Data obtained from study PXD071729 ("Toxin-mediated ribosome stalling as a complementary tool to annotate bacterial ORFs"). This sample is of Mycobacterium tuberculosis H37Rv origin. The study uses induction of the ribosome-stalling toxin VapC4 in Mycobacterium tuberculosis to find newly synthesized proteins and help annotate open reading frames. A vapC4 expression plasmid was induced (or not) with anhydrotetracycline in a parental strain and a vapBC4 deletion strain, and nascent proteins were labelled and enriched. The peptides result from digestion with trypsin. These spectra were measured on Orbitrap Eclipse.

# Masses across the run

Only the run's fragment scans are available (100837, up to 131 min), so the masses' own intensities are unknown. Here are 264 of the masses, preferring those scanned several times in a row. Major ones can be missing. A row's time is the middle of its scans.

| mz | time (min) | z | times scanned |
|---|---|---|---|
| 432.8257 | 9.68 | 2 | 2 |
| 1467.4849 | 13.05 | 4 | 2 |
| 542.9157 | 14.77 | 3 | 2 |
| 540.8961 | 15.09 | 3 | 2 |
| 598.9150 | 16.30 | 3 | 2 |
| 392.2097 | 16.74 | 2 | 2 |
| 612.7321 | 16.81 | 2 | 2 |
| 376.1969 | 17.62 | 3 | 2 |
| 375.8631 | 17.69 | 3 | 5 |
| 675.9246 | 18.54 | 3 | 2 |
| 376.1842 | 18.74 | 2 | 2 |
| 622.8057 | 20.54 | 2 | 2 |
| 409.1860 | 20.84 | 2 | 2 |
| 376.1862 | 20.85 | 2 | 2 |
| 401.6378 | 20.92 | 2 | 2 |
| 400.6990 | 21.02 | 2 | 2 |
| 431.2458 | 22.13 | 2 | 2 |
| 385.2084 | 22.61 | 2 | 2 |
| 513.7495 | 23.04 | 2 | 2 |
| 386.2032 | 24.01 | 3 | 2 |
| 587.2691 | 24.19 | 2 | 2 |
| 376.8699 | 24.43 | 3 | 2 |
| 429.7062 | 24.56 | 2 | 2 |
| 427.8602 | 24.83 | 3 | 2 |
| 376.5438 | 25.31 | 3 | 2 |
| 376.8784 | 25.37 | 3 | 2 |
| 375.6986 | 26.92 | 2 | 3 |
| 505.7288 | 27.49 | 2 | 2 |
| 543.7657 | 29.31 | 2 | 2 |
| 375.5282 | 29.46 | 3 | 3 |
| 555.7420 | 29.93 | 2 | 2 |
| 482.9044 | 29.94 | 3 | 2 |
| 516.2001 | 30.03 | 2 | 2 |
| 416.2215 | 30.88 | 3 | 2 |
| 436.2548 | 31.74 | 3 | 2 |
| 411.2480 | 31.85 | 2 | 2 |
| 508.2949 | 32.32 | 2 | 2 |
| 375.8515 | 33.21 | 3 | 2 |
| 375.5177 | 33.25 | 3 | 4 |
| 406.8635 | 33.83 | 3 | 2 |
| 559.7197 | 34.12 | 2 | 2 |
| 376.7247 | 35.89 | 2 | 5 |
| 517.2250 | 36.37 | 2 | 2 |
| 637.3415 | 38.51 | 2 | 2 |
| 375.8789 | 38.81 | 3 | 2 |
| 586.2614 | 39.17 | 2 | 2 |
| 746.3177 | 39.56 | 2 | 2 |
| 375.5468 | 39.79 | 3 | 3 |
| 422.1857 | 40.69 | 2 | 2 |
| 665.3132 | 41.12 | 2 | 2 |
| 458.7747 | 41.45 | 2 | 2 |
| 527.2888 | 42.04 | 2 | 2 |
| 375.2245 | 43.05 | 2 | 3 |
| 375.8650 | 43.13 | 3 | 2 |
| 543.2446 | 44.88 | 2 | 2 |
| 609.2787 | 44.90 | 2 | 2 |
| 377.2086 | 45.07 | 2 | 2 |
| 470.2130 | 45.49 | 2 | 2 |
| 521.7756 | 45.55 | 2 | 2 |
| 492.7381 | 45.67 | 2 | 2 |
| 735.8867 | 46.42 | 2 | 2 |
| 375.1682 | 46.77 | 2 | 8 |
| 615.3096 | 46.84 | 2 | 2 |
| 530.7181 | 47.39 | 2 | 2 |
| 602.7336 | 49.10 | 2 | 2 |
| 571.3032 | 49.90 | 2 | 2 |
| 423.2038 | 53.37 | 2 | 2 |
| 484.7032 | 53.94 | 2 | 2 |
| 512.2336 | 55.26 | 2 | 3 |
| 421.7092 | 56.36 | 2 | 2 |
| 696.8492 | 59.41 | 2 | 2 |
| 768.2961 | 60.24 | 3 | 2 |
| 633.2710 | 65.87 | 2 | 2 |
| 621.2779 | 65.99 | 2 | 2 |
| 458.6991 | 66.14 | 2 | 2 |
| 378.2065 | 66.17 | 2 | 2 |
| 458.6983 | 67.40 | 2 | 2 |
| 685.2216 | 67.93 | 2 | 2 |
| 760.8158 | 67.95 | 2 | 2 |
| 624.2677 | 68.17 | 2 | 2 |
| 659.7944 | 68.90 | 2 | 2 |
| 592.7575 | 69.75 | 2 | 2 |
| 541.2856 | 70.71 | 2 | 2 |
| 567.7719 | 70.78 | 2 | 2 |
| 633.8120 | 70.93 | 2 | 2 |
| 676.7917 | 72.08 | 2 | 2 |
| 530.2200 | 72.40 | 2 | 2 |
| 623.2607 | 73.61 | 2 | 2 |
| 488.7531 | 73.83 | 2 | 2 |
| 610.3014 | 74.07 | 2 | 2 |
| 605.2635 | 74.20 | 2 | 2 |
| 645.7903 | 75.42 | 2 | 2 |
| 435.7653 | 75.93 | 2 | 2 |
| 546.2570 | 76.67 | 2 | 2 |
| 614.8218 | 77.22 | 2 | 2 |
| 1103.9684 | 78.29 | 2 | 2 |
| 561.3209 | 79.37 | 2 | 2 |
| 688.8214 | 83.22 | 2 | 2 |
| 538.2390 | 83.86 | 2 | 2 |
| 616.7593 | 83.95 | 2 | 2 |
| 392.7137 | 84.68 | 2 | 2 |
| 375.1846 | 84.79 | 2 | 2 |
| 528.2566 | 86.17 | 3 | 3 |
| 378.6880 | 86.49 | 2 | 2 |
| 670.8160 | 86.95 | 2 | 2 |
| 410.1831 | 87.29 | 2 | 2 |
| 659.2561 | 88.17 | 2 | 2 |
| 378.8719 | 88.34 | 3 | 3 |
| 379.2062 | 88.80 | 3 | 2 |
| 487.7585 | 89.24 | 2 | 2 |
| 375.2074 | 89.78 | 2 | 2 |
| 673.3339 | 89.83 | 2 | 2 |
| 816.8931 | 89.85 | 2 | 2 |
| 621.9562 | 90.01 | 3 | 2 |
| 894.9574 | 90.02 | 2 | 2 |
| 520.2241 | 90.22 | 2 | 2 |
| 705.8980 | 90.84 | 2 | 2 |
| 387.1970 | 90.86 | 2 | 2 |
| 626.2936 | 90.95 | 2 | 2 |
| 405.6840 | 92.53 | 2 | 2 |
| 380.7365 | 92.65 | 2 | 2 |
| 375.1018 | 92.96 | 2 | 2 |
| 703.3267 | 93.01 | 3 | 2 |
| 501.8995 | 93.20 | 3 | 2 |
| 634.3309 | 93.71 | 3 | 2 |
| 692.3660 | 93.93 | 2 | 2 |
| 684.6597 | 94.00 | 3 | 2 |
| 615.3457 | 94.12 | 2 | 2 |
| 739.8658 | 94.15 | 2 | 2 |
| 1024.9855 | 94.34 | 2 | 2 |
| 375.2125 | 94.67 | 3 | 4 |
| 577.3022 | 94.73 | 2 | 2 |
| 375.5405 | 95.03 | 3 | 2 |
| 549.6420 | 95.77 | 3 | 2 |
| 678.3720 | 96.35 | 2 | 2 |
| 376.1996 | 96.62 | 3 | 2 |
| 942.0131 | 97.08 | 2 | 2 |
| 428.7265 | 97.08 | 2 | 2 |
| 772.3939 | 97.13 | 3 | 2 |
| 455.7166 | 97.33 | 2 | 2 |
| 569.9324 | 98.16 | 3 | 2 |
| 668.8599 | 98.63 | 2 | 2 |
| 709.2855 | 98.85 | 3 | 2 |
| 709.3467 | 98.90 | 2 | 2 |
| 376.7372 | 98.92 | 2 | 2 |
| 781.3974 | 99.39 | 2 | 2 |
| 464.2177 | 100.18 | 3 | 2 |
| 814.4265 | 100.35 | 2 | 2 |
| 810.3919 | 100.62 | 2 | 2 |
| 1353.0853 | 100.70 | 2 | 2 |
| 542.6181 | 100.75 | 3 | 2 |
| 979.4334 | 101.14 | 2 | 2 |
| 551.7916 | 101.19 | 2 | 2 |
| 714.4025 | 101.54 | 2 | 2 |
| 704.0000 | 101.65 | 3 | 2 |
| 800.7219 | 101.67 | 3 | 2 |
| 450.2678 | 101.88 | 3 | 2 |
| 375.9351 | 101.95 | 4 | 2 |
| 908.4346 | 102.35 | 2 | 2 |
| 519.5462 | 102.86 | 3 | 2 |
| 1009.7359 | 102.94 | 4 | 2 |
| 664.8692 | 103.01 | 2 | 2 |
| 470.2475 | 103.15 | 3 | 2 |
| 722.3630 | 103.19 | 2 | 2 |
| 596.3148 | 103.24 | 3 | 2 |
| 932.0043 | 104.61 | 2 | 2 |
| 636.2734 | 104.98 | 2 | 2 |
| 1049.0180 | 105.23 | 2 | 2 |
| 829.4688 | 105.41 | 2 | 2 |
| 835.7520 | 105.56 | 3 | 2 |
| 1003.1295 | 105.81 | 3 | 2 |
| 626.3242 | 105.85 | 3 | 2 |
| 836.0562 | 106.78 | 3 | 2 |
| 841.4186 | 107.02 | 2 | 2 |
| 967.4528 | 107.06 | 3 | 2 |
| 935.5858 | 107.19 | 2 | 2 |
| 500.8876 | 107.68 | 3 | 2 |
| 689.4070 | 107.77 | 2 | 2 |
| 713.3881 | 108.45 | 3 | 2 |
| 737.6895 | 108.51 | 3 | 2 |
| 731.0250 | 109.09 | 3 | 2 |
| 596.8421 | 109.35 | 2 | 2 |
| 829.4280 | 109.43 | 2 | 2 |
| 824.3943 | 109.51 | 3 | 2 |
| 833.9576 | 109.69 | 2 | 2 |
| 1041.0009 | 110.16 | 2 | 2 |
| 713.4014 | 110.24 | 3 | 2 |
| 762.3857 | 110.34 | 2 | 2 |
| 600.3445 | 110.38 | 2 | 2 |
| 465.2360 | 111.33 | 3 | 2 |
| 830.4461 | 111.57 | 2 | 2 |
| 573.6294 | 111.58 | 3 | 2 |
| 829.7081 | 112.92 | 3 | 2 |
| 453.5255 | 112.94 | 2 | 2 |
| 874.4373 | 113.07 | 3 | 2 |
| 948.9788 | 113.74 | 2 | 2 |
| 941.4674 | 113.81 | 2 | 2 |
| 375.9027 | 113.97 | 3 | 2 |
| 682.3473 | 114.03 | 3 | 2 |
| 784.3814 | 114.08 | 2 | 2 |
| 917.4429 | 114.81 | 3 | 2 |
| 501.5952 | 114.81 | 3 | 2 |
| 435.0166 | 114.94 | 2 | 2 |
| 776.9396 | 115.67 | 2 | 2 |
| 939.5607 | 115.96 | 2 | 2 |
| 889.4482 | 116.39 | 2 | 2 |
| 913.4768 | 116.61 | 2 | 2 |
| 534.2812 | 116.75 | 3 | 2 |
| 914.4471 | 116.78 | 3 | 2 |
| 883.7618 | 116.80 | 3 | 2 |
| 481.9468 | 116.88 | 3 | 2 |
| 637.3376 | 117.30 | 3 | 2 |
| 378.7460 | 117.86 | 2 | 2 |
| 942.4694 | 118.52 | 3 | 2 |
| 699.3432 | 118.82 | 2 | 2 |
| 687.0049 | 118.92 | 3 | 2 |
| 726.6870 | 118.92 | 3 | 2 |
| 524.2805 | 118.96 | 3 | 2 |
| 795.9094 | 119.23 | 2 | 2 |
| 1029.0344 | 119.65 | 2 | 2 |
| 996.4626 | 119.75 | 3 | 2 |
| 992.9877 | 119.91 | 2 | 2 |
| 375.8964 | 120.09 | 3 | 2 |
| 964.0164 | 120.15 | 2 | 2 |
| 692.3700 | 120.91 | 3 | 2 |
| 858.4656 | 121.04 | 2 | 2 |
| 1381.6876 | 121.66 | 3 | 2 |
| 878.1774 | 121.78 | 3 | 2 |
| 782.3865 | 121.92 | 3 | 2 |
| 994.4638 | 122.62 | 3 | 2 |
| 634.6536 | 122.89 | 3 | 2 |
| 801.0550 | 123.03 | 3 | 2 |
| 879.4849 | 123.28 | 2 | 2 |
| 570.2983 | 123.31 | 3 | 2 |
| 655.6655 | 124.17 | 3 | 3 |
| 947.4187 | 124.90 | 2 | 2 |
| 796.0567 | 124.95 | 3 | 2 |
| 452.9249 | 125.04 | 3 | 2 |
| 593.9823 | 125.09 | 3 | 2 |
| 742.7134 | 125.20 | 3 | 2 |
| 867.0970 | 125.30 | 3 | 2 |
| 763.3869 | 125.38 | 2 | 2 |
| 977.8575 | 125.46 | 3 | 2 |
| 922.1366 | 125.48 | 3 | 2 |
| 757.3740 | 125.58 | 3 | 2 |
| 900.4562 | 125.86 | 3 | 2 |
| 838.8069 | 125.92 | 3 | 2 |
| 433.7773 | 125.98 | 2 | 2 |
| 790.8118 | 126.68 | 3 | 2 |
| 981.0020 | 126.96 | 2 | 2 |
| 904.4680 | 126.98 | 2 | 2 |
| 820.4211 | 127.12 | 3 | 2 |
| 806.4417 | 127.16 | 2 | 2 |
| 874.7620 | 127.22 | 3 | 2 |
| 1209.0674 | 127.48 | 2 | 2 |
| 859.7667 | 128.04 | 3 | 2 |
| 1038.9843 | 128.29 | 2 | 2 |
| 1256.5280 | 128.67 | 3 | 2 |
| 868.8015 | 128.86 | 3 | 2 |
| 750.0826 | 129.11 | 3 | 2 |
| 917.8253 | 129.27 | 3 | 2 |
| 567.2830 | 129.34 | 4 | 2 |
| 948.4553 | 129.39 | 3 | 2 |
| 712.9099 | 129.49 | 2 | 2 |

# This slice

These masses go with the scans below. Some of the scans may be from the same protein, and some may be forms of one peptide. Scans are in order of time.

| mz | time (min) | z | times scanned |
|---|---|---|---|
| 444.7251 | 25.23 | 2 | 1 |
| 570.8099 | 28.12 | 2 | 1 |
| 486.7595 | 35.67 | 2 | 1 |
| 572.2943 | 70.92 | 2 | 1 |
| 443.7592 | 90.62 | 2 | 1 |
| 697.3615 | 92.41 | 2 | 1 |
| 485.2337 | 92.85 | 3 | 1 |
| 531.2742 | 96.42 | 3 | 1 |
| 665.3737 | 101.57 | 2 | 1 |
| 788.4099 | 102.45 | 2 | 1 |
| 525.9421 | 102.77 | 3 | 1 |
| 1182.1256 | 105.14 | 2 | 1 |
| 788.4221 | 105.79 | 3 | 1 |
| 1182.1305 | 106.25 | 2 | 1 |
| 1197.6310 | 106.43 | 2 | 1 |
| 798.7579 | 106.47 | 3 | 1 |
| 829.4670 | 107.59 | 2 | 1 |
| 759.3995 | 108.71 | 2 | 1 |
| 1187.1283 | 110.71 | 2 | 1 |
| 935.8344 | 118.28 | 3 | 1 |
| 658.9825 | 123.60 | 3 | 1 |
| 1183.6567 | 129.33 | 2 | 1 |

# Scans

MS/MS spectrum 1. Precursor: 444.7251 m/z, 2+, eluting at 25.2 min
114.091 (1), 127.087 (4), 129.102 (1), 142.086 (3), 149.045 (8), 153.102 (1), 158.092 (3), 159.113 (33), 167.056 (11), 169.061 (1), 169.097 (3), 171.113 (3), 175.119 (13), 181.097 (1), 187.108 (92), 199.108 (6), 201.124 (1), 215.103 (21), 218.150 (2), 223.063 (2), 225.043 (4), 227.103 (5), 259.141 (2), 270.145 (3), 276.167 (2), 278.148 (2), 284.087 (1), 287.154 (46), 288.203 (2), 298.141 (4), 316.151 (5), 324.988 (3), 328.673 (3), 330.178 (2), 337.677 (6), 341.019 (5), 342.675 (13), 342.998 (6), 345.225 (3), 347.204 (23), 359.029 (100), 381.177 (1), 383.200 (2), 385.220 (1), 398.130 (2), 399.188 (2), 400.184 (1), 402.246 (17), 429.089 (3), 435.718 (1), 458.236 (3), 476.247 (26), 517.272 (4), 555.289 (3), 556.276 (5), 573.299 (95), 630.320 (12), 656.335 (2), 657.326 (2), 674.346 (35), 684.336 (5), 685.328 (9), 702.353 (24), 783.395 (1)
Fragment assignments: y1 +R at 175.119, y2 +T at 276.167, y3 +A at 347.204, y4 +E at 476.247, y5 +P at 573.299, y5^2 at 287.154, y6 +T at 674.346, y6^2 at 337.677, b2 +DV at 215.103, b3 +T at 316.151, y1-NH3 at 158.092, y2-NH3 at 259.141, y3-NH3 at 330.178, y4-H2O at 458.236, y5-H2O at 555.289, y5-NH3 at 556.276, y5-H2O^2 at 278.148, y6-H2O at 656.335, y6-NH3 at 657.326, y6-H2O^2 at 328.673, b3-H2O at 298.141, a2 at 187.108, prec-H2O^2 at 435.718, internal-TP-CO at 171.113, internal-TP-H2O at 181.097, internal-TP at 199.108, internal-VT at 201.124, internal-PE at 227.103, internal-TPEA at 399.188
Candidate: DVTPEATR
Confidence: 99%
From: MoaB/Mog domain-containing protein (moaB2, O53897)
Further peaks fit a co-eluting peptide: SVQGDGGIR, charge 2, m/z 444.73; its peaks: y2 at 288.203, y3 at 345.225, y4 at 402.246, y5 at 517.272, y7 at 702.353

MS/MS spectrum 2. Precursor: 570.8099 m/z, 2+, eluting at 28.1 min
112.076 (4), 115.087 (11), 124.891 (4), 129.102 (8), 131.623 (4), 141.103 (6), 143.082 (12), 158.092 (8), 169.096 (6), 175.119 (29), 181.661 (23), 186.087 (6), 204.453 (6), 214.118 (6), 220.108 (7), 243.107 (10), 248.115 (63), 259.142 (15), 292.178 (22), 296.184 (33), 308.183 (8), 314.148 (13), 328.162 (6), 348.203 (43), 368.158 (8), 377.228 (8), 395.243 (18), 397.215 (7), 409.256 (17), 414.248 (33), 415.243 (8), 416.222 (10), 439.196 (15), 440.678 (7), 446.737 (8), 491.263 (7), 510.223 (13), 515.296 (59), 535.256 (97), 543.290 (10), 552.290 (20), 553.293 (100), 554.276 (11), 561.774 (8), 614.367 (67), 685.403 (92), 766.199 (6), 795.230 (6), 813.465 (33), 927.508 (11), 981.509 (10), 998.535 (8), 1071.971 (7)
Fragment assignments: y1 +R at 175.119, y4 +PAA at 414.248, y5 +T at 515.296, y6 +V at 614.367, y7 +A at 685.403, y8 +Q at 813.465, y9 +N at 927.508, y10 +A at 998.535, b2 +AA at 143.082, b3 +A at 214.118, b4 +N at 328.162, y1-NH3 at 158.092, y4-NH3 at 397.215, y10-NH3 at 981.509, y10-NH3^2 at 491.263, b5-NH3 at 439.196, b6-NH3 at 510.223, a2 at 115.087, internal-PA-CO at 141.103, internal-PA at 169.096, internal-AN at 186.087, internal-ANQ at 314.148
Candidate: AAANQAVTPAAR
Confidence: 99%
From: PPE family protein PPE18 (PPE18, L7N675) (or a close relative)

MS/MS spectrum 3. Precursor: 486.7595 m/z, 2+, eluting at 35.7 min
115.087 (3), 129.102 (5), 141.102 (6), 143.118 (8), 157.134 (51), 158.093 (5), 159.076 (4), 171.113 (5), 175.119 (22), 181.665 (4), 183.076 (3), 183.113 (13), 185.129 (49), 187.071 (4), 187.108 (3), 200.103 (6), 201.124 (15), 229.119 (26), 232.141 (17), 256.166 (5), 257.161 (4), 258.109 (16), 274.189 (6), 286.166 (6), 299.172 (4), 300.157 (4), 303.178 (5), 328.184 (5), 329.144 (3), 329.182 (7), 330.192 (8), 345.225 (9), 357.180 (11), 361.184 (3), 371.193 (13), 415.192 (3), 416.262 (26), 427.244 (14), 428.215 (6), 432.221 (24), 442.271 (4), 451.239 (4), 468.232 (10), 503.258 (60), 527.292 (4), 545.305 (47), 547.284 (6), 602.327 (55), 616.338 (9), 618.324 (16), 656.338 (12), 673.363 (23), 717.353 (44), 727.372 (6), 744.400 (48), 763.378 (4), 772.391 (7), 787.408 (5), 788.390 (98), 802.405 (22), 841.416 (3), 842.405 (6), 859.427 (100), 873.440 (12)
Fragment assignments: y1 +R at 175.119, y2 +G at 232.141, y3 +E at 361.184, y4 +A at 432.221, y5 +A at 503.258, y6 +V at 602.327, y7 +D at 717.353, y8 +A at 788.390, y9 +A at 859.427, b2 +IA at 185.129, b3 +A at 256.166, b4 +D at 371.193, y1-NH3 at 158.093, y4-NH3 at 415.192, y9-H2O at 841.416, y9-NH3 at 842.405, a2 at 157.134, internal-VA-CO at 143.118, internal-AD-CO at 159.076, internal-VA at 171.113, internal-AD at 187.071, internal-AAD at 258.109, internal-AAEG at 329.144, internal-AADV at 357.180
Candidate: IAADVAAEGR
Confidence: 99%
From: GDSL lipase Rv0518 (Rv0518, O33363)
Further peaks fit a co-eluting peptide: LDAQEAAVR, charge 2, m/z 486.76; its peaks: b2 at 229.119, y2 at 274.189, b3 at 300.157, y3 at 345.225, y4 at 416.262, b4 at 428.215, y5 at 545.305, y6 at 673.363, y7 at 744.400

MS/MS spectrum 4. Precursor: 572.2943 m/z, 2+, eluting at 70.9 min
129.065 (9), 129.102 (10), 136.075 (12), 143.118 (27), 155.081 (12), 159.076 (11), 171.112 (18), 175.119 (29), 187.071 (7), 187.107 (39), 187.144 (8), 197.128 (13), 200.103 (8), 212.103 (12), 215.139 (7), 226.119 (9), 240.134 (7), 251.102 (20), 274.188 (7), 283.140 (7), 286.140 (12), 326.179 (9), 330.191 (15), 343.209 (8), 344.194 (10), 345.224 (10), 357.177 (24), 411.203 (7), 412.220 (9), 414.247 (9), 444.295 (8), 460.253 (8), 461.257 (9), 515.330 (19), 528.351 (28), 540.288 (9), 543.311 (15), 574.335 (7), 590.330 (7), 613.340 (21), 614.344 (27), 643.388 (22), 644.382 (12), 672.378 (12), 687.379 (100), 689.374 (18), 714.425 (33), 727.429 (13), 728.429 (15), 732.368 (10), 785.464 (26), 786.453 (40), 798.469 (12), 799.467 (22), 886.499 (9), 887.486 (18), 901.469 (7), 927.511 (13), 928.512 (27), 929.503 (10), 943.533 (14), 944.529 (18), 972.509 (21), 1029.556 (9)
Fragment assignments: y2 +PA at 187.107, y5 +PGA at 412.220, b7 at 732.368, y3-H2O at 240.134
Candidate: THEAPPVPGAPA
Confidence: 60%
Close rivals: none of these (40%)
From: Ribose-5-phosphate isomerase B (rpiB, P9WKD7), if the peptide is right

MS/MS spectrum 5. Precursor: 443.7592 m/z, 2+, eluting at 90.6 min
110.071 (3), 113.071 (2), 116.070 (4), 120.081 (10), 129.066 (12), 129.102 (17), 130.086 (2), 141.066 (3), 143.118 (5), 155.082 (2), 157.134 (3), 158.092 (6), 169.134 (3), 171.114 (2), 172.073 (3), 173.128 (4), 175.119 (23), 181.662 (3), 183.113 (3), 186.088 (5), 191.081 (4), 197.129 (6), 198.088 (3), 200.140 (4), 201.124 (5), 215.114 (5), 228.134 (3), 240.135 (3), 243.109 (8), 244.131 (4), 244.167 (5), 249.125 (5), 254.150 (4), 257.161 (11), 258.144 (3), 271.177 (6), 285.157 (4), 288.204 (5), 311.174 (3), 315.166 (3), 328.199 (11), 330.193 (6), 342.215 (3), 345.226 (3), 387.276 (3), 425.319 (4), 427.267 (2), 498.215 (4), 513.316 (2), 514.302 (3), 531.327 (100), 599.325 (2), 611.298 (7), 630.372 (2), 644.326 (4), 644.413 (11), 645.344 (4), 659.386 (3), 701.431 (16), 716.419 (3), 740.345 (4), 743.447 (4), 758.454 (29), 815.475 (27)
Fragment assignments: y1 +R at 175.119, y2 +L at 288.204, y3 +V at 387.276, y5 +SG at 531.327, y6 +L at 644.413, y7 +G at 701.431, y8 +G at 758.454, y9 +G at 815.475, b2 +AG at 129.066, b3 +G at 186.088, b4 +G at 243.109, y2-NH3 at 271.177, y4-NH3 at 427.267, y5-H2O at 513.316, y5-NH3 at 514.302, y5-H2O^2 at 257.161, y7-H2O^2 at 342.215, a3 at 158.092, a4 at 215.114, internal-GL-CO at 143.118, internal-GL at 171.114, internal-GGG at 172.073, internal-LS-CO at 173.128, internal-LS-H2O at 183.113, internal-LS at 201.124, internal-GGL at 228.134, internal-GLS-H2O at 240.135, internal-SGV at 244.131, internal-GLS at 258.144, internal-GGGL at 285.157, internal-GGLS at 315.166
Candidate: AGGGLSGVLR
Confidence: 99%
From: PPE family protein PPE18 (PPE18, L7N675)

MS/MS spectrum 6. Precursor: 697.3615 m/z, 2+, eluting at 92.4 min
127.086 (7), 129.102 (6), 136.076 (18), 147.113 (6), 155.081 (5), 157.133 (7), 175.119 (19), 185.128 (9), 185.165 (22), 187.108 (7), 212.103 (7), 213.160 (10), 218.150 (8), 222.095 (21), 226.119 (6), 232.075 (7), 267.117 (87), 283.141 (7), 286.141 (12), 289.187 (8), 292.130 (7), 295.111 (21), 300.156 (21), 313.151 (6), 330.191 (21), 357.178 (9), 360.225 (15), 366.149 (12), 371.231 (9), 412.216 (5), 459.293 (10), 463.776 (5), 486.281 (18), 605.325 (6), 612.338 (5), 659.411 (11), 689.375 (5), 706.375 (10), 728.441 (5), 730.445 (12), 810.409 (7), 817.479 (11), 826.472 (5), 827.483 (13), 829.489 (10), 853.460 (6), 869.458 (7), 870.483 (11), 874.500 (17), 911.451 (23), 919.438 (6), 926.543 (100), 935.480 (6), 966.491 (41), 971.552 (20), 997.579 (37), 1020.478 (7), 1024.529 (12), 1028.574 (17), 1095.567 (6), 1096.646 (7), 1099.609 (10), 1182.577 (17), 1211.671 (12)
Fragment assignments: y1 +K at 147.113, y2 +A at 218.150, y3 +A at 289.187, y4 +A at 360.225, y5 +V at 459.293, y7 +SL at 659.411, y8 +A at 730.445, y9 +S at 817.479, y10 +G at 874.500, y11 +P at 971.552, y11^2 at 486.281, y12 +G at 1028.574, y13 +A at 1099.609, b2 +MY at 295.111, b3 +A at 366.149, y1-H2O at 129.102, a2 at 267.117, internal-GPG at 212.103, internal-AGP at 226.119, internal-AGPG at 283.141, internal-YAG at 292.130, internal-PGSA at 313.151, internal-ASLV at 371.231, Imm-Y at 136.076
Candidate: MYAGPGSASLVAAAK
Confidence: 99%
From: a variant or close relative of PPE family protein PPE18 (PPE18, L7N675)

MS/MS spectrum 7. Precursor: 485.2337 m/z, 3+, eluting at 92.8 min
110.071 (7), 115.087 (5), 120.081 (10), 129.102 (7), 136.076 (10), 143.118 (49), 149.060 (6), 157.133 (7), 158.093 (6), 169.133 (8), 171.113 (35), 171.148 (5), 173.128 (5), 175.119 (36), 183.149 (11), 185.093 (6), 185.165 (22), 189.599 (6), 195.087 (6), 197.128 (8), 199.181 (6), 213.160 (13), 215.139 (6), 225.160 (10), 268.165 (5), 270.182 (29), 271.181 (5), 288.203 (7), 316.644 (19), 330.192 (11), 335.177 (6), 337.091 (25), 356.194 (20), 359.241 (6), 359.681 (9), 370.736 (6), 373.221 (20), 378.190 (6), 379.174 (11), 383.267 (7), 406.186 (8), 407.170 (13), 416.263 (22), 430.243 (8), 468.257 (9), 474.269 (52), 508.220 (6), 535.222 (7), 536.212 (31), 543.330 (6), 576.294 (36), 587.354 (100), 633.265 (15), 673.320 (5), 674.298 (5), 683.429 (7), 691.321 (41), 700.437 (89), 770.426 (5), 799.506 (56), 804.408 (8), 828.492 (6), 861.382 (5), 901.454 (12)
Fragment assignments: y1 +R at 175.119, y2 +L at 288.203, y3 +A at 359.241, y4 +G at 416.263, y5 +C(cam) at 576.294, y6 +D at 691.321, y7 +I at 804.408, y8 +P at 901.454, y1-NH3 at 158.093, y6-NH3 at 674.298, b4-H2O at 406.186, b4-NH3 at 407.170, b5-H2O at 535.222, b5-NH3 at 536.212, b6-NH3 at 633.265, b6-H2O^2 at 316.644, b8-NH3 at 861.382, Imm-H at 110.071
Candidate: QTGHEPIDC(cam)GALR
Confidence: 99%
From: Ribose-5-phosphate isomerase B (rpiB, P9WKD7)
Further peaks fit a co-eluting peptide: AVVLITPTR, charge 2, m/z 485.31; its peaks: b2 at 171.113, b3 at 270.182, y3 at 373.221, b4 at 383.267, y4 at 474.269, y5 at 587.354, y6 at 700.437, y7 at 799.506

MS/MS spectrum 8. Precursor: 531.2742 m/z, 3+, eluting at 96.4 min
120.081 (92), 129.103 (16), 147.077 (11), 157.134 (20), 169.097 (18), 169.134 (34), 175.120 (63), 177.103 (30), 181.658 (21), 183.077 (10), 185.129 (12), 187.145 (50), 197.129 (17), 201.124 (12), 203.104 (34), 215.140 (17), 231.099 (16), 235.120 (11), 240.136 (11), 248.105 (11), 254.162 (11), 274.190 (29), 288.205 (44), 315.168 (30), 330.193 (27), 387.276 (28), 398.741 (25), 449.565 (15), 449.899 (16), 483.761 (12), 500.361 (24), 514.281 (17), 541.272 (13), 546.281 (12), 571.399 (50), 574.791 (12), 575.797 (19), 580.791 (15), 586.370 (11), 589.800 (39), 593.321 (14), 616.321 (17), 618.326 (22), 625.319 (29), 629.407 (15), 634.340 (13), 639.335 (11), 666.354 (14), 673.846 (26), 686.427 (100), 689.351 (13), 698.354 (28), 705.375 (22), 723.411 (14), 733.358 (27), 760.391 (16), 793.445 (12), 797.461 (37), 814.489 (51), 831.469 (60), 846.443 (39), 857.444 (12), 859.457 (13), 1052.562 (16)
Fragment assignments: y2 +AG at 147.077, y4 +PA at 315.168, y13^2 at 698.354, b2 +VP at 197.129, b11^2 at 639.335, y13-CH4SO^2 at 666.354, y13-H2O^2 at 689.351, a2 at 169.134
Candidate: VPPRPYVM(ox)PHSPAAG
Confidence: 60%
Close rivals: none of these (40%)
From: PPE family protein PPE18 (PPE18, L7N675), if the peptide is right

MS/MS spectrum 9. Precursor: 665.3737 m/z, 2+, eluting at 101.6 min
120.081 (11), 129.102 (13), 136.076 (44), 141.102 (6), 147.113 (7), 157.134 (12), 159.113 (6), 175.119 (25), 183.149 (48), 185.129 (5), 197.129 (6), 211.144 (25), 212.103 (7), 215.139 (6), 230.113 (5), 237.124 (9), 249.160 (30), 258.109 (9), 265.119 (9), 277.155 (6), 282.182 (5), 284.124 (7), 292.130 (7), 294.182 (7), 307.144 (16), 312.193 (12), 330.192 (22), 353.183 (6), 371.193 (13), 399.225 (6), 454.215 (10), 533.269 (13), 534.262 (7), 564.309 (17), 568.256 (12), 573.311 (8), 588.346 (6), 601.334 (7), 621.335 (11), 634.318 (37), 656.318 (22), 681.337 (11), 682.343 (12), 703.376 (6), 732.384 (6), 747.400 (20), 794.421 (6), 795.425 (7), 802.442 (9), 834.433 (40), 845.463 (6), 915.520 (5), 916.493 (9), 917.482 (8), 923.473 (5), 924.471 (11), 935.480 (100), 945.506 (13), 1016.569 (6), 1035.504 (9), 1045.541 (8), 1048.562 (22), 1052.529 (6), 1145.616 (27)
Fragment assignments: y1 +R at 175.119, y5 at 533.269, y6 +T at 634.318, y7 +L at 747.400, y8 +S at 834.433, y9 +T at 935.480, y10 +L at 1048.562, y11 +P at 1145.616, y11^2 at 573.311, b2 +AL at 185.129, b3 +P at 282.182, y11-H2O^2 at 564.309, y12-NH3^2 at 621.335, a2 at 157.134, internal-SAA-H2O at 212.103, internal-SAA at 230.113, internal-PLT-H2O at 294.182, internal-PLT at 312.193, internal-PLTS at 399.225
Candidate: ALPLTSLTSAAER
Confidence: 99%
From: PPE family protein PPE18 (PPE18, L7N675)
Further peaks fit a co-eluting peptide: IYQEIINFC(cam)K, charge 2, m/z 664.34; its peaks: y1 at 147.113, b2 at 277.155, y2 at 307.144, y3 at 454.215, y4 at 568.256, y5 at 681.337, y6 at 794.421

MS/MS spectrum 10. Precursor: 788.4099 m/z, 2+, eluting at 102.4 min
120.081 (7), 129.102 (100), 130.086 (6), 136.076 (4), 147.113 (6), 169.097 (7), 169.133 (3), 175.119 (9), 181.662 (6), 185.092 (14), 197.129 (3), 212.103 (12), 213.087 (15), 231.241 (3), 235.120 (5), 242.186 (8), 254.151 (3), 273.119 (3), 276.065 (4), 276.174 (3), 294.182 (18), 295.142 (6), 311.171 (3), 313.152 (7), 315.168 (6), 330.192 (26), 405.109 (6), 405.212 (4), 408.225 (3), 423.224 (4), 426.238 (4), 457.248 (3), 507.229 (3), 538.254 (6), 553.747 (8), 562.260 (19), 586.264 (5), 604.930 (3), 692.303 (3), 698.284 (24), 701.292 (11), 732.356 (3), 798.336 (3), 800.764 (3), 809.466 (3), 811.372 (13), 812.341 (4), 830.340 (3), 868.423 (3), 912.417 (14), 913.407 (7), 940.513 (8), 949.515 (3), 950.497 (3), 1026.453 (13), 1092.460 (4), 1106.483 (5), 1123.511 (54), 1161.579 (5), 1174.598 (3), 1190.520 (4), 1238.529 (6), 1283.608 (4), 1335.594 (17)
Fragment assignments: y4 at 315.168, b2 +VP at 197.129, b3 +P at 294.182, b7 at 809.466, b8 +M at 940.513, b3-H2O at 276.174, a2 at 169.133, Imm-Y at 136.076
Candidate: VPPRPYVMPHSPAAG
Confidence: 90%
From: PPE family protein PPE18 (PPE18, L7N675)

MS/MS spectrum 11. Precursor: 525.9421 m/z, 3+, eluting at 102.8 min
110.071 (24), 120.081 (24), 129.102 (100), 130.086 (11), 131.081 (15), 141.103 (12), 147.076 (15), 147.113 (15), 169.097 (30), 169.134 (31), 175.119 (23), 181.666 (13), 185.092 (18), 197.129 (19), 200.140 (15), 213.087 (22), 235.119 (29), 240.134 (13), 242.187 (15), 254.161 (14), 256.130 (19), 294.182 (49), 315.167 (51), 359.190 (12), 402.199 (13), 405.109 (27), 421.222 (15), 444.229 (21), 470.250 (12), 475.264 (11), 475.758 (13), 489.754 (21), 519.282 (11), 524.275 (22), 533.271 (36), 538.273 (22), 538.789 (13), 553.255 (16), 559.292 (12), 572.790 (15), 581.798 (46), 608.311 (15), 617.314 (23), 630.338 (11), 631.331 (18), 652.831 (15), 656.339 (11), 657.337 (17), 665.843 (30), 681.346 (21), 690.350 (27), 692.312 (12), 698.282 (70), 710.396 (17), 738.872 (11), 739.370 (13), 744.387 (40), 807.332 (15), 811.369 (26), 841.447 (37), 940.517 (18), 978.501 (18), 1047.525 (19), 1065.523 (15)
Same neutral mass as scan 10, in a different charge state and at about the same time. Shared peaks include scan 10's b2, b3, b8 and y4.
Fragment assignments: y2 +AG at 147.076, y4 +PA at 315.167, y5 +S at 402.199, y13^2 at 690.350, y14^2 +P at 738.872, b2 +VP at 197.129, b3 +P at 294.182, b6 +RPY at 710.396, b8 +VM at 940.517, b9^2 +P at 519.282, b11^2 +HS at 631.331, y13-H2O^2 at 681.346, a2 at 169.134, internal-PAA at 240.134, internal-SPA at 256.130, internal-PRPYVM at 744.387, Imm-H at 110.071, y14^2 isotope at 739.370
Candidate: VPPRPYVMPHSPAAG
Confidence: 85%
Close rivals: VPPRPYMVPHSPAAG (10%)
Two adjacent residues could be the other way round.
From: PPE family protein PPE18 (PPE18, L7N675)

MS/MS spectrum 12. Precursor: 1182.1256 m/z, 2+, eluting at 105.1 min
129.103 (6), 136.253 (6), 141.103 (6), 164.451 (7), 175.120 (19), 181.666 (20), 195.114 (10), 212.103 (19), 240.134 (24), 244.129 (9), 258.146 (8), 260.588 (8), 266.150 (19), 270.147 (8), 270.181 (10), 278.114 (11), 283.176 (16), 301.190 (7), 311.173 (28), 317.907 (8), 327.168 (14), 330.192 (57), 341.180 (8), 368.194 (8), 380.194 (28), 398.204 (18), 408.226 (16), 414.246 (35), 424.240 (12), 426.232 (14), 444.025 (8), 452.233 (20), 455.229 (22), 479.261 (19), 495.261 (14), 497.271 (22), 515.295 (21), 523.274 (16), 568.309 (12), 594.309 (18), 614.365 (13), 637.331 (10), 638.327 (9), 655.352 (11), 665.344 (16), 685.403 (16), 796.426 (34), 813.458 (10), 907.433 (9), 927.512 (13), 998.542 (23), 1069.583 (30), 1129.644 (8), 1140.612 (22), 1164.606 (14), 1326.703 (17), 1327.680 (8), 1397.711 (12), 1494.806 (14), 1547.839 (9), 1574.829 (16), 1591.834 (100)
Compared with scan 2, this peptide measures about 1222.63 Da heavier. Shared peaks include scan 2's y1, y4, y5, y6, y7, y8, y9 and y10.
Fragment assignments: y1 +R at 175.120, y4 +PAA at 414.246, y5 +T at 515.295, y6 +V at 614.365, y7 +A at 685.403, y8 +Q at 813.458, y9 +N at 927.512, y10 +A at 998.542, y11 +A at 1069.583, y12 +A at 1140.612, y13 +W at 1326.703, y14 +A at 1397.711, y15 +P at 1494.806, y16 +P at 1591.834, y16^2 at 796.426, y16-NH3 at 1574.829, b3-H2O at 212.103, b4-H2O at 311.173, b5-H2O at 368.194, b6-H2O at 455.229, b7-H2O at 568.309, b8-H2O at 655.352, internal-PP at 195.114, internal-PAA at 240.134, internal-SVG at 244.129, internal-ASV at 258.146, internal-PPA at 266.150, internal-TPA at 270.147, internal-PPAW at 452.233, internal-PPAWAA at 594.309
Candidate: AASVGSLSVPPAWAAANQAVTPAAR
Confidence: 99%
From: a variant or close relative of PPE family protein PPE18 (PPE18, L7N675)

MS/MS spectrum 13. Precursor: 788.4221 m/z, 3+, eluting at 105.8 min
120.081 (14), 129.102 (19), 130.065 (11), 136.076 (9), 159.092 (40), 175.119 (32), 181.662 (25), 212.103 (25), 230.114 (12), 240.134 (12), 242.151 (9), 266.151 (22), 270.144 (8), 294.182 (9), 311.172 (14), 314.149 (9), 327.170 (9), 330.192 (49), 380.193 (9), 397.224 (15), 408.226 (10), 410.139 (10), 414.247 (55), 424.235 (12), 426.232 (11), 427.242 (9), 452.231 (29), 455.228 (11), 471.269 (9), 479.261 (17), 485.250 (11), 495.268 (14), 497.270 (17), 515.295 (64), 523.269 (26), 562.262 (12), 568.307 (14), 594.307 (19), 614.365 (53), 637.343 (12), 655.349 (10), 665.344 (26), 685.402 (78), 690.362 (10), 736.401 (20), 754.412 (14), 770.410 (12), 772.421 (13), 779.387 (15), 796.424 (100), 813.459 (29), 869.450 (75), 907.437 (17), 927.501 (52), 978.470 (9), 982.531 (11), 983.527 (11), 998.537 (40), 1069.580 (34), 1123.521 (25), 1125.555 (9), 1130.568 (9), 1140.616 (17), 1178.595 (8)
Same neutral mass as scan 12, at another charge. Shared peaks include scan 12's y6, y7, y8, y9, y10, y11, y12 and y16^2.
Fragment assignments: y1 +R at 175.119, y4 +PAA at 414.247, y5 +T at 515.295, y6 +V at 614.365, y7 +A at 685.402, y8 +Q at 813.459, y9 +N at 927.501, y10 +A at 998.537, y11 +A at 1069.580, y12 +A at 1140.616, y16^2 at 796.424, b3 +AAS at 230.114, b9 at 772.421, y4-NH3 at 397.224, y14-H2O^2 at 690.362, b3-H2O at 212.103, b4-H2O at 311.172, b6-H2O at 455.228, b7-H2O at 568.307, b8-H2O at 655.349, b9-H2O at 754.412, internal-PAA at 240.134, internal-PPA at 266.151, internal-TPA at 270.144, internal-VPP at 294.182, internal-ANQ at 314.149, internal-PPAW at 452.231, internal-PPAWA at 523.269, internal-PPAWAA at 594.307, Imm-W at 159.092
Candidate: AASVGSLSVPPAWAAANQAVTPAAR
Confidence: 99%
From: a variant or close relative of PPE family protein PPE18 (PPE18, L7N675)

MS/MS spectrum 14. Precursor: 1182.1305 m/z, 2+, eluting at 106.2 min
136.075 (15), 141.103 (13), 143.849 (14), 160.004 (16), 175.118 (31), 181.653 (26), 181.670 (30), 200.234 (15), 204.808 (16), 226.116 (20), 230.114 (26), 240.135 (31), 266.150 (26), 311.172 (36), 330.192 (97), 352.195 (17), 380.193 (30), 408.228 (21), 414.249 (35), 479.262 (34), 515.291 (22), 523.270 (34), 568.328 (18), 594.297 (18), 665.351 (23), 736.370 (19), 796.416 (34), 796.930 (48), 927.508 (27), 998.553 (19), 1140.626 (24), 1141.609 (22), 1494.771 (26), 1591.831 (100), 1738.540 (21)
The same neutral mass as scan 13, in a different charge state and at about the same time. The peaks in common include scan 13's b3, y1, y4, y5, y9, y10, y12 and y16^2.
Fragment assignments: y1 +R at 175.118, y4 +PAA at 414.249, y5 +T at 515.291, y9 at 927.508, y10 +A at 998.553, y12 +AA at 1140.626, y15 +PAW at 1494.771, y16 +P at 1591.831, y16^2 at 796.416, b3 +AAS at 230.114, b4-H2O at 311.172, internal-PAA at 240.135, internal-PPA at 266.150, internal-PPAWA at 523.270
Candidate: AASVGSLSVPPAWAAANQAVTPAAR
Confidence: 90%
From: a variant or close relative of PPE family protein PPE18 (PPE18, L7N675)

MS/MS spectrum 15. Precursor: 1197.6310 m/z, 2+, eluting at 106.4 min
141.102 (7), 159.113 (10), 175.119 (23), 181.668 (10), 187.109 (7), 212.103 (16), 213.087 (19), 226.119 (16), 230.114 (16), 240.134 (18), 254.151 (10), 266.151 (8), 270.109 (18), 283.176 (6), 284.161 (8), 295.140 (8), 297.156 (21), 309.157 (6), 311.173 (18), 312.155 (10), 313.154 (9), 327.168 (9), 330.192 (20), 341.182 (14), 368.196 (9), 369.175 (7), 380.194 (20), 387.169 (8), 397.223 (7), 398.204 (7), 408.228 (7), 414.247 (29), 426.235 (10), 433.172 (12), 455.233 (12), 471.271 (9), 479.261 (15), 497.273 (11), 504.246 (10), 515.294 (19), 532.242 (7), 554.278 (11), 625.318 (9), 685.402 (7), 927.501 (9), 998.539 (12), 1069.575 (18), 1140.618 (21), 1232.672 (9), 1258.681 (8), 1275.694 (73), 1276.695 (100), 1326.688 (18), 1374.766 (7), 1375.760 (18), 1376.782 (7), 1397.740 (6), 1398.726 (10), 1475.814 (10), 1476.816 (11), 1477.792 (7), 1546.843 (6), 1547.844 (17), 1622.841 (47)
Compared with scan 2, the neutral mass is about 1253.64 Da heavier. Recurring here: that scan's y1, y4, y5, y7, y9 and y10.
Fragment assignments: y1 +R at 175.119, y4 +PAA at 414.247, y5 +T at 515.294, y7 +AV at 685.402, y9 +NQ at 927.501, y10 +A at 998.539, y11 +A at 1069.575, y12 +A at 1140.618, y13 +W at 1326.688, y14 +A at 1397.740, y16 +PQ at 1622.841, b3 +AAS at 230.114, y4-NH3 at 397.223, b3-H2O at 212.103, b4-H2O at 311.173, b5-H2O at 368.196, internal-PAA at 240.134, internal-SVP-H2O at 266.151, internal-SVP at 284.161, internal-PQA at 297.156, internal-TPAA at 341.182
Candidate: AASVGSLSVPQAWAAANQAVTPAAR
Confidence: 99%
From: PPE family protein PPE18 (PPE18, L7N675) (or a close relative)
Further peaks fit a co-eluting peptide: YGPDVTTLATVPASATTTASLVTR, charge 2, m/z 1197.13; its peaks: b4 at 433.172, b5 at 532.242, y13 at 1275.694, y14 at 1374.766, y15 at 1475.814, y16 at 1546.843

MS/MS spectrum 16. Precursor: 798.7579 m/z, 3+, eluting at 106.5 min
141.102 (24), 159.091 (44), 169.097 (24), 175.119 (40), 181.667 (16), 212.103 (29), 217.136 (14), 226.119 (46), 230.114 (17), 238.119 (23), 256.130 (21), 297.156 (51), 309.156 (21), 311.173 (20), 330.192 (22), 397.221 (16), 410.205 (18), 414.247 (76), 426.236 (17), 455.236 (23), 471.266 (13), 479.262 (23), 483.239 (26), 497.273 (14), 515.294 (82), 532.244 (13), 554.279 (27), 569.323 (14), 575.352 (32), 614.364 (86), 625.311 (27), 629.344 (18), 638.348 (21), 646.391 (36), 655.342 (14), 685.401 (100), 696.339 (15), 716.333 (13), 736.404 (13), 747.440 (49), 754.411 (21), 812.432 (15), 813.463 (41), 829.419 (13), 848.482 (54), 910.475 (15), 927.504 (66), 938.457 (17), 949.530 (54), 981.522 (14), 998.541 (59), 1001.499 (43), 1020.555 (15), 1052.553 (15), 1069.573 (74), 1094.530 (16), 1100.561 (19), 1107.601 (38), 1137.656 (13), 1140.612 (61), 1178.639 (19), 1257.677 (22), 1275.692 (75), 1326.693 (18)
The same neutral mass as scan 15, at another charge and at about the same time. Recurring here: that scan's y4, y5, y7, y9, y10, y11, y12 and y13.
Fragment assignments: y1 +R at 175.119, y4 +PAA at 414.247, y5 +T at 515.294, y6 +V at 614.364, y7 +A at 685.401, y8 +Q at 813.463, y9 +N at 927.504, y10 +A at 998.541, y11 +A at 1069.573, y12 +A at 1140.612, y13 +W at 1326.693, b3 +AAS at 230.114, y4-NH3 at 397.221, y9-NH3 at 910.475, y10-NH3 at 981.522, y11-NH3 at 1052.553, b3-H2O at 212.103, b4-H2O at 311.173, b8-H2O at 655.342, b9-H2O at 754.411, internal-PA-CO at 141.102, internal-PA at 169.097, internal-PQ at 226.119, internal-PQA at 297.156, internal-PQAW at 483.239, internal-PQAWAA at 625.311, Imm-W at 159.091
Candidate: AASVGSLSVPQAWAAANQAVTPAAR
Confidence: 99%
From: PPE family protein PPE18 (PPE18, L7N675) (or a close relative)
Further peaks fit a co-eluting peptide: YGPDVTTLATVPASATTTASLVTR, charge 3, m/z 798.42; its peaks: b5 at 532.244, y5 at 575.352, y6 at 646.391, y7 at 747.440, y8 at 848.482, y9 at 949.530, y11 at 1107.601, y12 at 1178.639, y13 at 1275.692

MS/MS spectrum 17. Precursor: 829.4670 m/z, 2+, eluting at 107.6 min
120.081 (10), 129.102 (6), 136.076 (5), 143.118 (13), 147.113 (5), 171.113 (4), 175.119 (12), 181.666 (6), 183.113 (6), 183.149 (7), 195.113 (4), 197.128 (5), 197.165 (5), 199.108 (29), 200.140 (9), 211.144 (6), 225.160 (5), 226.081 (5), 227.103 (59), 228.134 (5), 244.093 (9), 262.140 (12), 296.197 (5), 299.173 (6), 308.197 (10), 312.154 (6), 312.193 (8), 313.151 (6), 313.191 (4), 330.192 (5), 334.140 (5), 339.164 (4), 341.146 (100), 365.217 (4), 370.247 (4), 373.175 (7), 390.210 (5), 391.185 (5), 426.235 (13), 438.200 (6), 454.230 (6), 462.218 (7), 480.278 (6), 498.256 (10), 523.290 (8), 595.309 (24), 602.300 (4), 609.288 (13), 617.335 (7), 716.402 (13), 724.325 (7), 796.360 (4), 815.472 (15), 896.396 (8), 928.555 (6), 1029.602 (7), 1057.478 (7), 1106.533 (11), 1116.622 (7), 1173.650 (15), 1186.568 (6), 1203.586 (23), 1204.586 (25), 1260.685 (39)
Fragment assignments: y1 +R at 175.119, y4 +AGS at 390.210, y6 +NL at 617.335, y7 +V at 716.402, y8 +V at 815.472, y9 +L at 928.555, y10 +T at 1029.602, y11 +S at 1116.622, y12 +G at 1173.650, y13 +S at 1260.685, b2 +GL at 171.113, b4 +AG at 299.173, a2 at 143.118, internal-AGV at 228.134
Candidate: GLAGVSGSTLVVNLAGSR
Confidence: 99%
From: MoaB/Mog domain-containing protein (moaB2, O53897)

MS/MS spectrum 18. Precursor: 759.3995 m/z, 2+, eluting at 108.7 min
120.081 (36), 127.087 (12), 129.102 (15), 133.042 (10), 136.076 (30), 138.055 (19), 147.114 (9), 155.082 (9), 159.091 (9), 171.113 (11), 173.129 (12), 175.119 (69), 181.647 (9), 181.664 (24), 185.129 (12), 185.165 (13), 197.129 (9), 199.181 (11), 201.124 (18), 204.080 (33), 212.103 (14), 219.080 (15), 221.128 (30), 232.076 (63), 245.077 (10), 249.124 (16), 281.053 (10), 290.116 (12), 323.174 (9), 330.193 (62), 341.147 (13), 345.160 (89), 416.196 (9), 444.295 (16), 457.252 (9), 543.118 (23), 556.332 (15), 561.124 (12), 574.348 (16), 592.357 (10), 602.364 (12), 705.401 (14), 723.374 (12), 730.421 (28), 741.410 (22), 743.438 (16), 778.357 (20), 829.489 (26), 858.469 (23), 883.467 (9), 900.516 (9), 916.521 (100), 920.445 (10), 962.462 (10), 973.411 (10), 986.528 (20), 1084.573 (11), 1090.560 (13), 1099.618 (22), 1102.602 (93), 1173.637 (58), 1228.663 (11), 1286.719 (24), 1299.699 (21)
Fragment assignments: y1 +R at 175.119, y6 at 602.364, y7 +Q at 730.421, y8 +V at 829.489, y9 +S at 916.521, y10 +W at 1102.602, y11 +A at 1173.637, y12 +L at 1286.719, b2 +C(cam)A at 232.076, b3 +L at 345.160, b4 +A at 416.196, a1 at 133.042, a2 at 204.080, internal-AL at 185.129, Imm-W at 159.091
Candidate: C(cam)ALAWSVQTAALAR
Confidence: 99%
From: Ribose-5-phosphate isomerase B (rpiB, P9WKD7)

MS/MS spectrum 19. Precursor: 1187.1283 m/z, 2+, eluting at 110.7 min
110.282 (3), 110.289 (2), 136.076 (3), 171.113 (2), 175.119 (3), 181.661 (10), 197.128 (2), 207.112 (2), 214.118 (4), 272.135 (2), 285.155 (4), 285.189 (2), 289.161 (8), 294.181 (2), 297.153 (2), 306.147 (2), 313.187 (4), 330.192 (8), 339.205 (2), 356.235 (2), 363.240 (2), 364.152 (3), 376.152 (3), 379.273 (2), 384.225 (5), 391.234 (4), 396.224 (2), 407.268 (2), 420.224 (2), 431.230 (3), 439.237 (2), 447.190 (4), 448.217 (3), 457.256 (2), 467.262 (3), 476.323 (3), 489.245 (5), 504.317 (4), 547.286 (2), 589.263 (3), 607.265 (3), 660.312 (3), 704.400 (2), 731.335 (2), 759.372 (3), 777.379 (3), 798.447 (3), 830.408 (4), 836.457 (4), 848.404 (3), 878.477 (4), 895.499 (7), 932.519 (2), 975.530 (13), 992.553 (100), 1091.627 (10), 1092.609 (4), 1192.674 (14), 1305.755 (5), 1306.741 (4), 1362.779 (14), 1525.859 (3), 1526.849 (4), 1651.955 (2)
Fragment assignments: y1 +R at 175.119, y2 +N at 289.161, y4 +AE at 489.245, y7 +PVI at 798.447, y8 +P at 895.499, y9 +P at 992.553, y10 +V at 1091.627, y11 +T at 1192.674, y12 +L at 1305.755, y13 +G at 1362.779, b2 +VA at 171.113, b4 +AA at 313.187, b5 +A at 384.225, b6 +Y at 547.286, b8 +ET at 777.379, y2-NH3 at 272.135, y8-NH3 at 878.477, y9-NH3 at 975.530, b8-H2O at 759.372, b9-H2O at 830.408, internal-VP at 197.128, internal-AAA at 214.118, internal-AAAA at 285.155, internal-VPP at 294.181, internal-AAY at 306.147, internal-AYE at 364.152, internal-VPPP at 391.234, internal-PPVI at 407.268, internal-PPPVI at 504.317, Imm-Y at 136.076
Candidate: VAAAAYETAYGLTVPPPVIAENR
Confidence: 99%
From: PPE family protein PPE18 (PPE18, L7N675) (or a close relative)

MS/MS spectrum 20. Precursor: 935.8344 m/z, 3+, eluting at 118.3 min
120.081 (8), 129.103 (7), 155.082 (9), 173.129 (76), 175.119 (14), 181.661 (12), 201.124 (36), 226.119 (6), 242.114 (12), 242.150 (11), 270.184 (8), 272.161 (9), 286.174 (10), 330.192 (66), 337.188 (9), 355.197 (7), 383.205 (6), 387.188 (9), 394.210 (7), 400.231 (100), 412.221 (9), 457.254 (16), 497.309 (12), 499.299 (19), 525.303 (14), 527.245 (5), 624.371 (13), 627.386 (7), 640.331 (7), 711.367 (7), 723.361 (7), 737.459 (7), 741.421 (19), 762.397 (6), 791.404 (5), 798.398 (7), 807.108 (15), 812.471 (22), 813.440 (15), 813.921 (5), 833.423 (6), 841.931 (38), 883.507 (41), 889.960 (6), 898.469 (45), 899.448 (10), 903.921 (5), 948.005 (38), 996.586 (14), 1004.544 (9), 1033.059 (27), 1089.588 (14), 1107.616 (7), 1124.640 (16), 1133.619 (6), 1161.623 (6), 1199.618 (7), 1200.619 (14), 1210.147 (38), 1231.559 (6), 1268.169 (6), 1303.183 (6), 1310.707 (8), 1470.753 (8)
Fragment assignments: y1 +R at 175.119, y4 +PGA at 400.231, y5 +V at 499.299, y6 +K at 627.386, y8 +AN at 812.471, y9 +A at 883.507, y10 +I at 996.586, y11 +Q at 1124.640, y13 +GE at 1310.707, y18^2 at 841.931, y19^2 +L at 898.469, y20^2 +V at 948.005, y21^2 +I at 1004.544, y22^2 +G at 1033.059, y23^2 +L at 1089.588, y25^2 +GS at 1161.623, y26^2 +P at 1210.147, y28^2 +AD at 1303.183, b2 +TV at 201.124, b3 +A at 272.161, b4 +D at 387.188, b9 at 798.398, y4-NH3 at 383.205, y11-NH3 at 1107.616, y18-NH3^2 at 833.423, y19-NH3^2 at 889.960, b8-H2O at 723.361, a2 at 173.129, internal-PG at 155.082, internal-PGA at 226.119, internal-PGS at 242.114, internal-QI at 242.150, internal-PGSL at 355.197, internal-PGSLGI at 525.303
Candidate: TVADPGSLGIVLGGSGNGEQIAANKVPGAR
Confidence: 99%
From: Ribose-5-phosphate isomerase B (rpiB, P9WKD7)

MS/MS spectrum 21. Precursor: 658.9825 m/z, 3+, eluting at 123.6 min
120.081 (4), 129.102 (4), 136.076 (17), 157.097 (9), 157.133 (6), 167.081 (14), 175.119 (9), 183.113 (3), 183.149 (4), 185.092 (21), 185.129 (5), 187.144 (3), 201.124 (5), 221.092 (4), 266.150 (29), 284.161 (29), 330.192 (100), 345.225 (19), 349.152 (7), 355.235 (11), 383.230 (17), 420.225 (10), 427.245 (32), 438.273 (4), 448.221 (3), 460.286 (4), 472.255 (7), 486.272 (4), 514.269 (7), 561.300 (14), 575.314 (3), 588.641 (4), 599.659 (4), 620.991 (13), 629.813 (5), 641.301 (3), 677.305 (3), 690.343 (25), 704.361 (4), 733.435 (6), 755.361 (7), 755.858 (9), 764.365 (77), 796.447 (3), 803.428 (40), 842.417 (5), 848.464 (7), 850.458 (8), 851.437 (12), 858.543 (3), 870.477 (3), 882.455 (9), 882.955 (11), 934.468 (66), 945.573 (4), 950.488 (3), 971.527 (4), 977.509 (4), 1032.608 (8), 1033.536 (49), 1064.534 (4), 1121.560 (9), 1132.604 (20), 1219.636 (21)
Fragment assignments: y1 +R at 175.119, y4 +LTA at 460.286, y5 +D at 575.314, y6 +E at 704.361, y7 +F at 851.437, y8 +V at 950.488, y9 +N at 1064.534, y10 +G at 1121.560, y11^2 +H at 629.813, y14^2 +PGD at 764.365, y16^2 +GV at 842.417, b4 at 349.152, b5 +V at 448.221, y14-H2O^2 at 755.361, y14-NH3^2 at 755.858, a5 at 420.225, Imm-F at 120.081, Imm-Y at 136.076
Candidate: AGYGVPGDHGNVFEDLTAR
Confidence: 99%
From: GDSL lipase Rv0518 (Rv0518, O33363)

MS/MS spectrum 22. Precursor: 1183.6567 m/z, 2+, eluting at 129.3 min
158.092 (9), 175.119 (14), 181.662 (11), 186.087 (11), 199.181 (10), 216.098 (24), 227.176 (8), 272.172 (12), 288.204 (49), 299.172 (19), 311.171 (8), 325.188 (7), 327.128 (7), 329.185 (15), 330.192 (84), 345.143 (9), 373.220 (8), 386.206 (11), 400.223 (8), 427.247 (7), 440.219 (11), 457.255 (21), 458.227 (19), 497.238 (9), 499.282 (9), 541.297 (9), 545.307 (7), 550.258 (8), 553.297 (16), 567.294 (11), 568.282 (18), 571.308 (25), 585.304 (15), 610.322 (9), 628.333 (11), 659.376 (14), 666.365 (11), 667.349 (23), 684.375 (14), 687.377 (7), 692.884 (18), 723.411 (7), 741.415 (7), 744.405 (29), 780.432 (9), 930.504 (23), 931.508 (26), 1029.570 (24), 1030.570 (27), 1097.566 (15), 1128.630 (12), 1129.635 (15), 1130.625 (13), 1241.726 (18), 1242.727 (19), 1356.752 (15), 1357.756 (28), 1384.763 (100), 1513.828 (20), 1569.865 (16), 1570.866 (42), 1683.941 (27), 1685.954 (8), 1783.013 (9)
Fragment assignments: y1 +R at 175.119, y2 +P at 272.172, y3 +T at 373.220, y7 at 687.377, y8 +G at 744.405, y10 +SV at 930.504, y11 +V at 1029.570, y12 +V at 1128.630, y13 +L at 1241.726, y14 +D at 1356.752, y17 +GGV at 1569.865, b2 +NA at 186.087, b3 +L at 299.172, b6 +NTA at 585.304, b7 +V at 684.375, b5-NH3 at 497.238, b6-H2O at 567.294, b7-H2O at 666.365, b7-NH3 at 667.349, b8-NH3 at 780.432, a2 at 158.092, internal-GGT at 216.098, internal-LNT-H2O at 311.171, internal-LNT at 329.185, internal-NTAV at 386.206, internal-ALNT at 400.223, y10 isotope at 931.508, y11 isotope at 1030.570, y12 isotope at 1129.635, y13 isotope at 1242.727
Candidate: NALNTAVIGGVDLVVSVGGTGVTPR
Confidence: 99%
From: MoaB/Mog domain-containing protein (moaB2, O53897)
Further peaks fit a co-eluting peptide: IIESGAIGLEPPLNYAALAADIR, charge 2, m/z 1184.15; its peaks: b2 at 227.176, y2 at 288.204, y5 at 545.307, b6 at 571.308, b8 at 741.415, y13 at 1384.763

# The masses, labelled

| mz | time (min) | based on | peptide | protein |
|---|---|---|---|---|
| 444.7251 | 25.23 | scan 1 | DVTPEATR | moaB2 |
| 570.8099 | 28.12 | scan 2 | AAANQAVTPAAR | PPE18 (or a close relative) |
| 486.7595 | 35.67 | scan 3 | IAADVAAEGR | Rv0518 |
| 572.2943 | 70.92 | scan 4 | THEAPPVPGAPA (uncertain) | rpiB, if the peptide is right |
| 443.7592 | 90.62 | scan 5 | AGGGLSGVLR | PPE18 |
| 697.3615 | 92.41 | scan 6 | MYAGPGSASLVAAAK | a variant or close relative of PPE18 |
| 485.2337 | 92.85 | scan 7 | QTGHEPIDC(cam)GALR | rpiB |
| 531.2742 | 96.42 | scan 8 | VPPRPYVM(ox)PHSPAAG (uncertain) | PPE18, if the peptide is right |
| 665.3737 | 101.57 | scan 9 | ALPLTSLTSAAER | PPE18 |
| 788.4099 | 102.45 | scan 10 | VPPRPYVMPHSPAAG | PPE18 |
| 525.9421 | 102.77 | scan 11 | VPPRPYVMPHSPAAG | PPE18 |
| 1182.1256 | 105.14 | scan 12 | AASVGSLSVPPAWAAANQAVTPAAR | a variant or close relative of PPE18 |
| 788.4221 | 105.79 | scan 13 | AASVGSLSVPPAWAAANQAVTPAAR | a variant or close relative of PPE18 |
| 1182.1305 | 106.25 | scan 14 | AASVGSLSVPPAWAAANQAVTPAAR | a variant or close relative of PPE18 |
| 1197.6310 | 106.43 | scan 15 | AASVGSLSVPQAWAAANQAVTPAAR | PPE18 (or a close relative) |
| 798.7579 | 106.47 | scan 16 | AASVGSLSVPQAWAAANQAVTPAAR | PPE18 (or a close relative) |
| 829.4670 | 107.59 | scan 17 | GLAGVSGSTLVVNLAGSR | moaB2 |
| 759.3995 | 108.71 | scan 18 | C(cam)ALAWSVQTAALAR | rpiB |
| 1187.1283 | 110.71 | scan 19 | VAAAAYETAYGLTVPPPVIAENR | PPE18 (or a close relative) |
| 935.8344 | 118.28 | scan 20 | TVADPGSLGIVLGGSGNGEQIAANKVPGAR | rpiB |
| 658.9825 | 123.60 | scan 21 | AGYGVPGDHGNVFEDLTAR | Rv0518 |
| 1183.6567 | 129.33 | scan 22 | NALNTAVIGGVDLVVSVGGTGVTPR | moaB2 |

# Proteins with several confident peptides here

- Scans 1, 17 and 22: 3 peptides of MoaB/Mog domain-containing protein (moaB2, O53897). These scans cover residues 75-107 and 138-155 of its 181 residues.
- Scans 2, 5, 6, 9, 10, 11, 12, 13, 14, 15, 16 and 19: 8 peptides of PPE family protein PPE18 (PPE18, L7N675) or of its close relatives. Scan 8 may belong here too.
- Scans 3 and 21: 2 peptides of GDSL lipase Rv0518 (Rv0518, O33363). These scans cover residues 76-104 of its 231 residues.
- Scans 7, 18 and 20: 3 peptides of Ribose-5-phosphate isomerase B (rpiB, P9WKD7). These scans cover residues 27-39 and 57-100 of its 162 residues. Scan 4 may belong here too.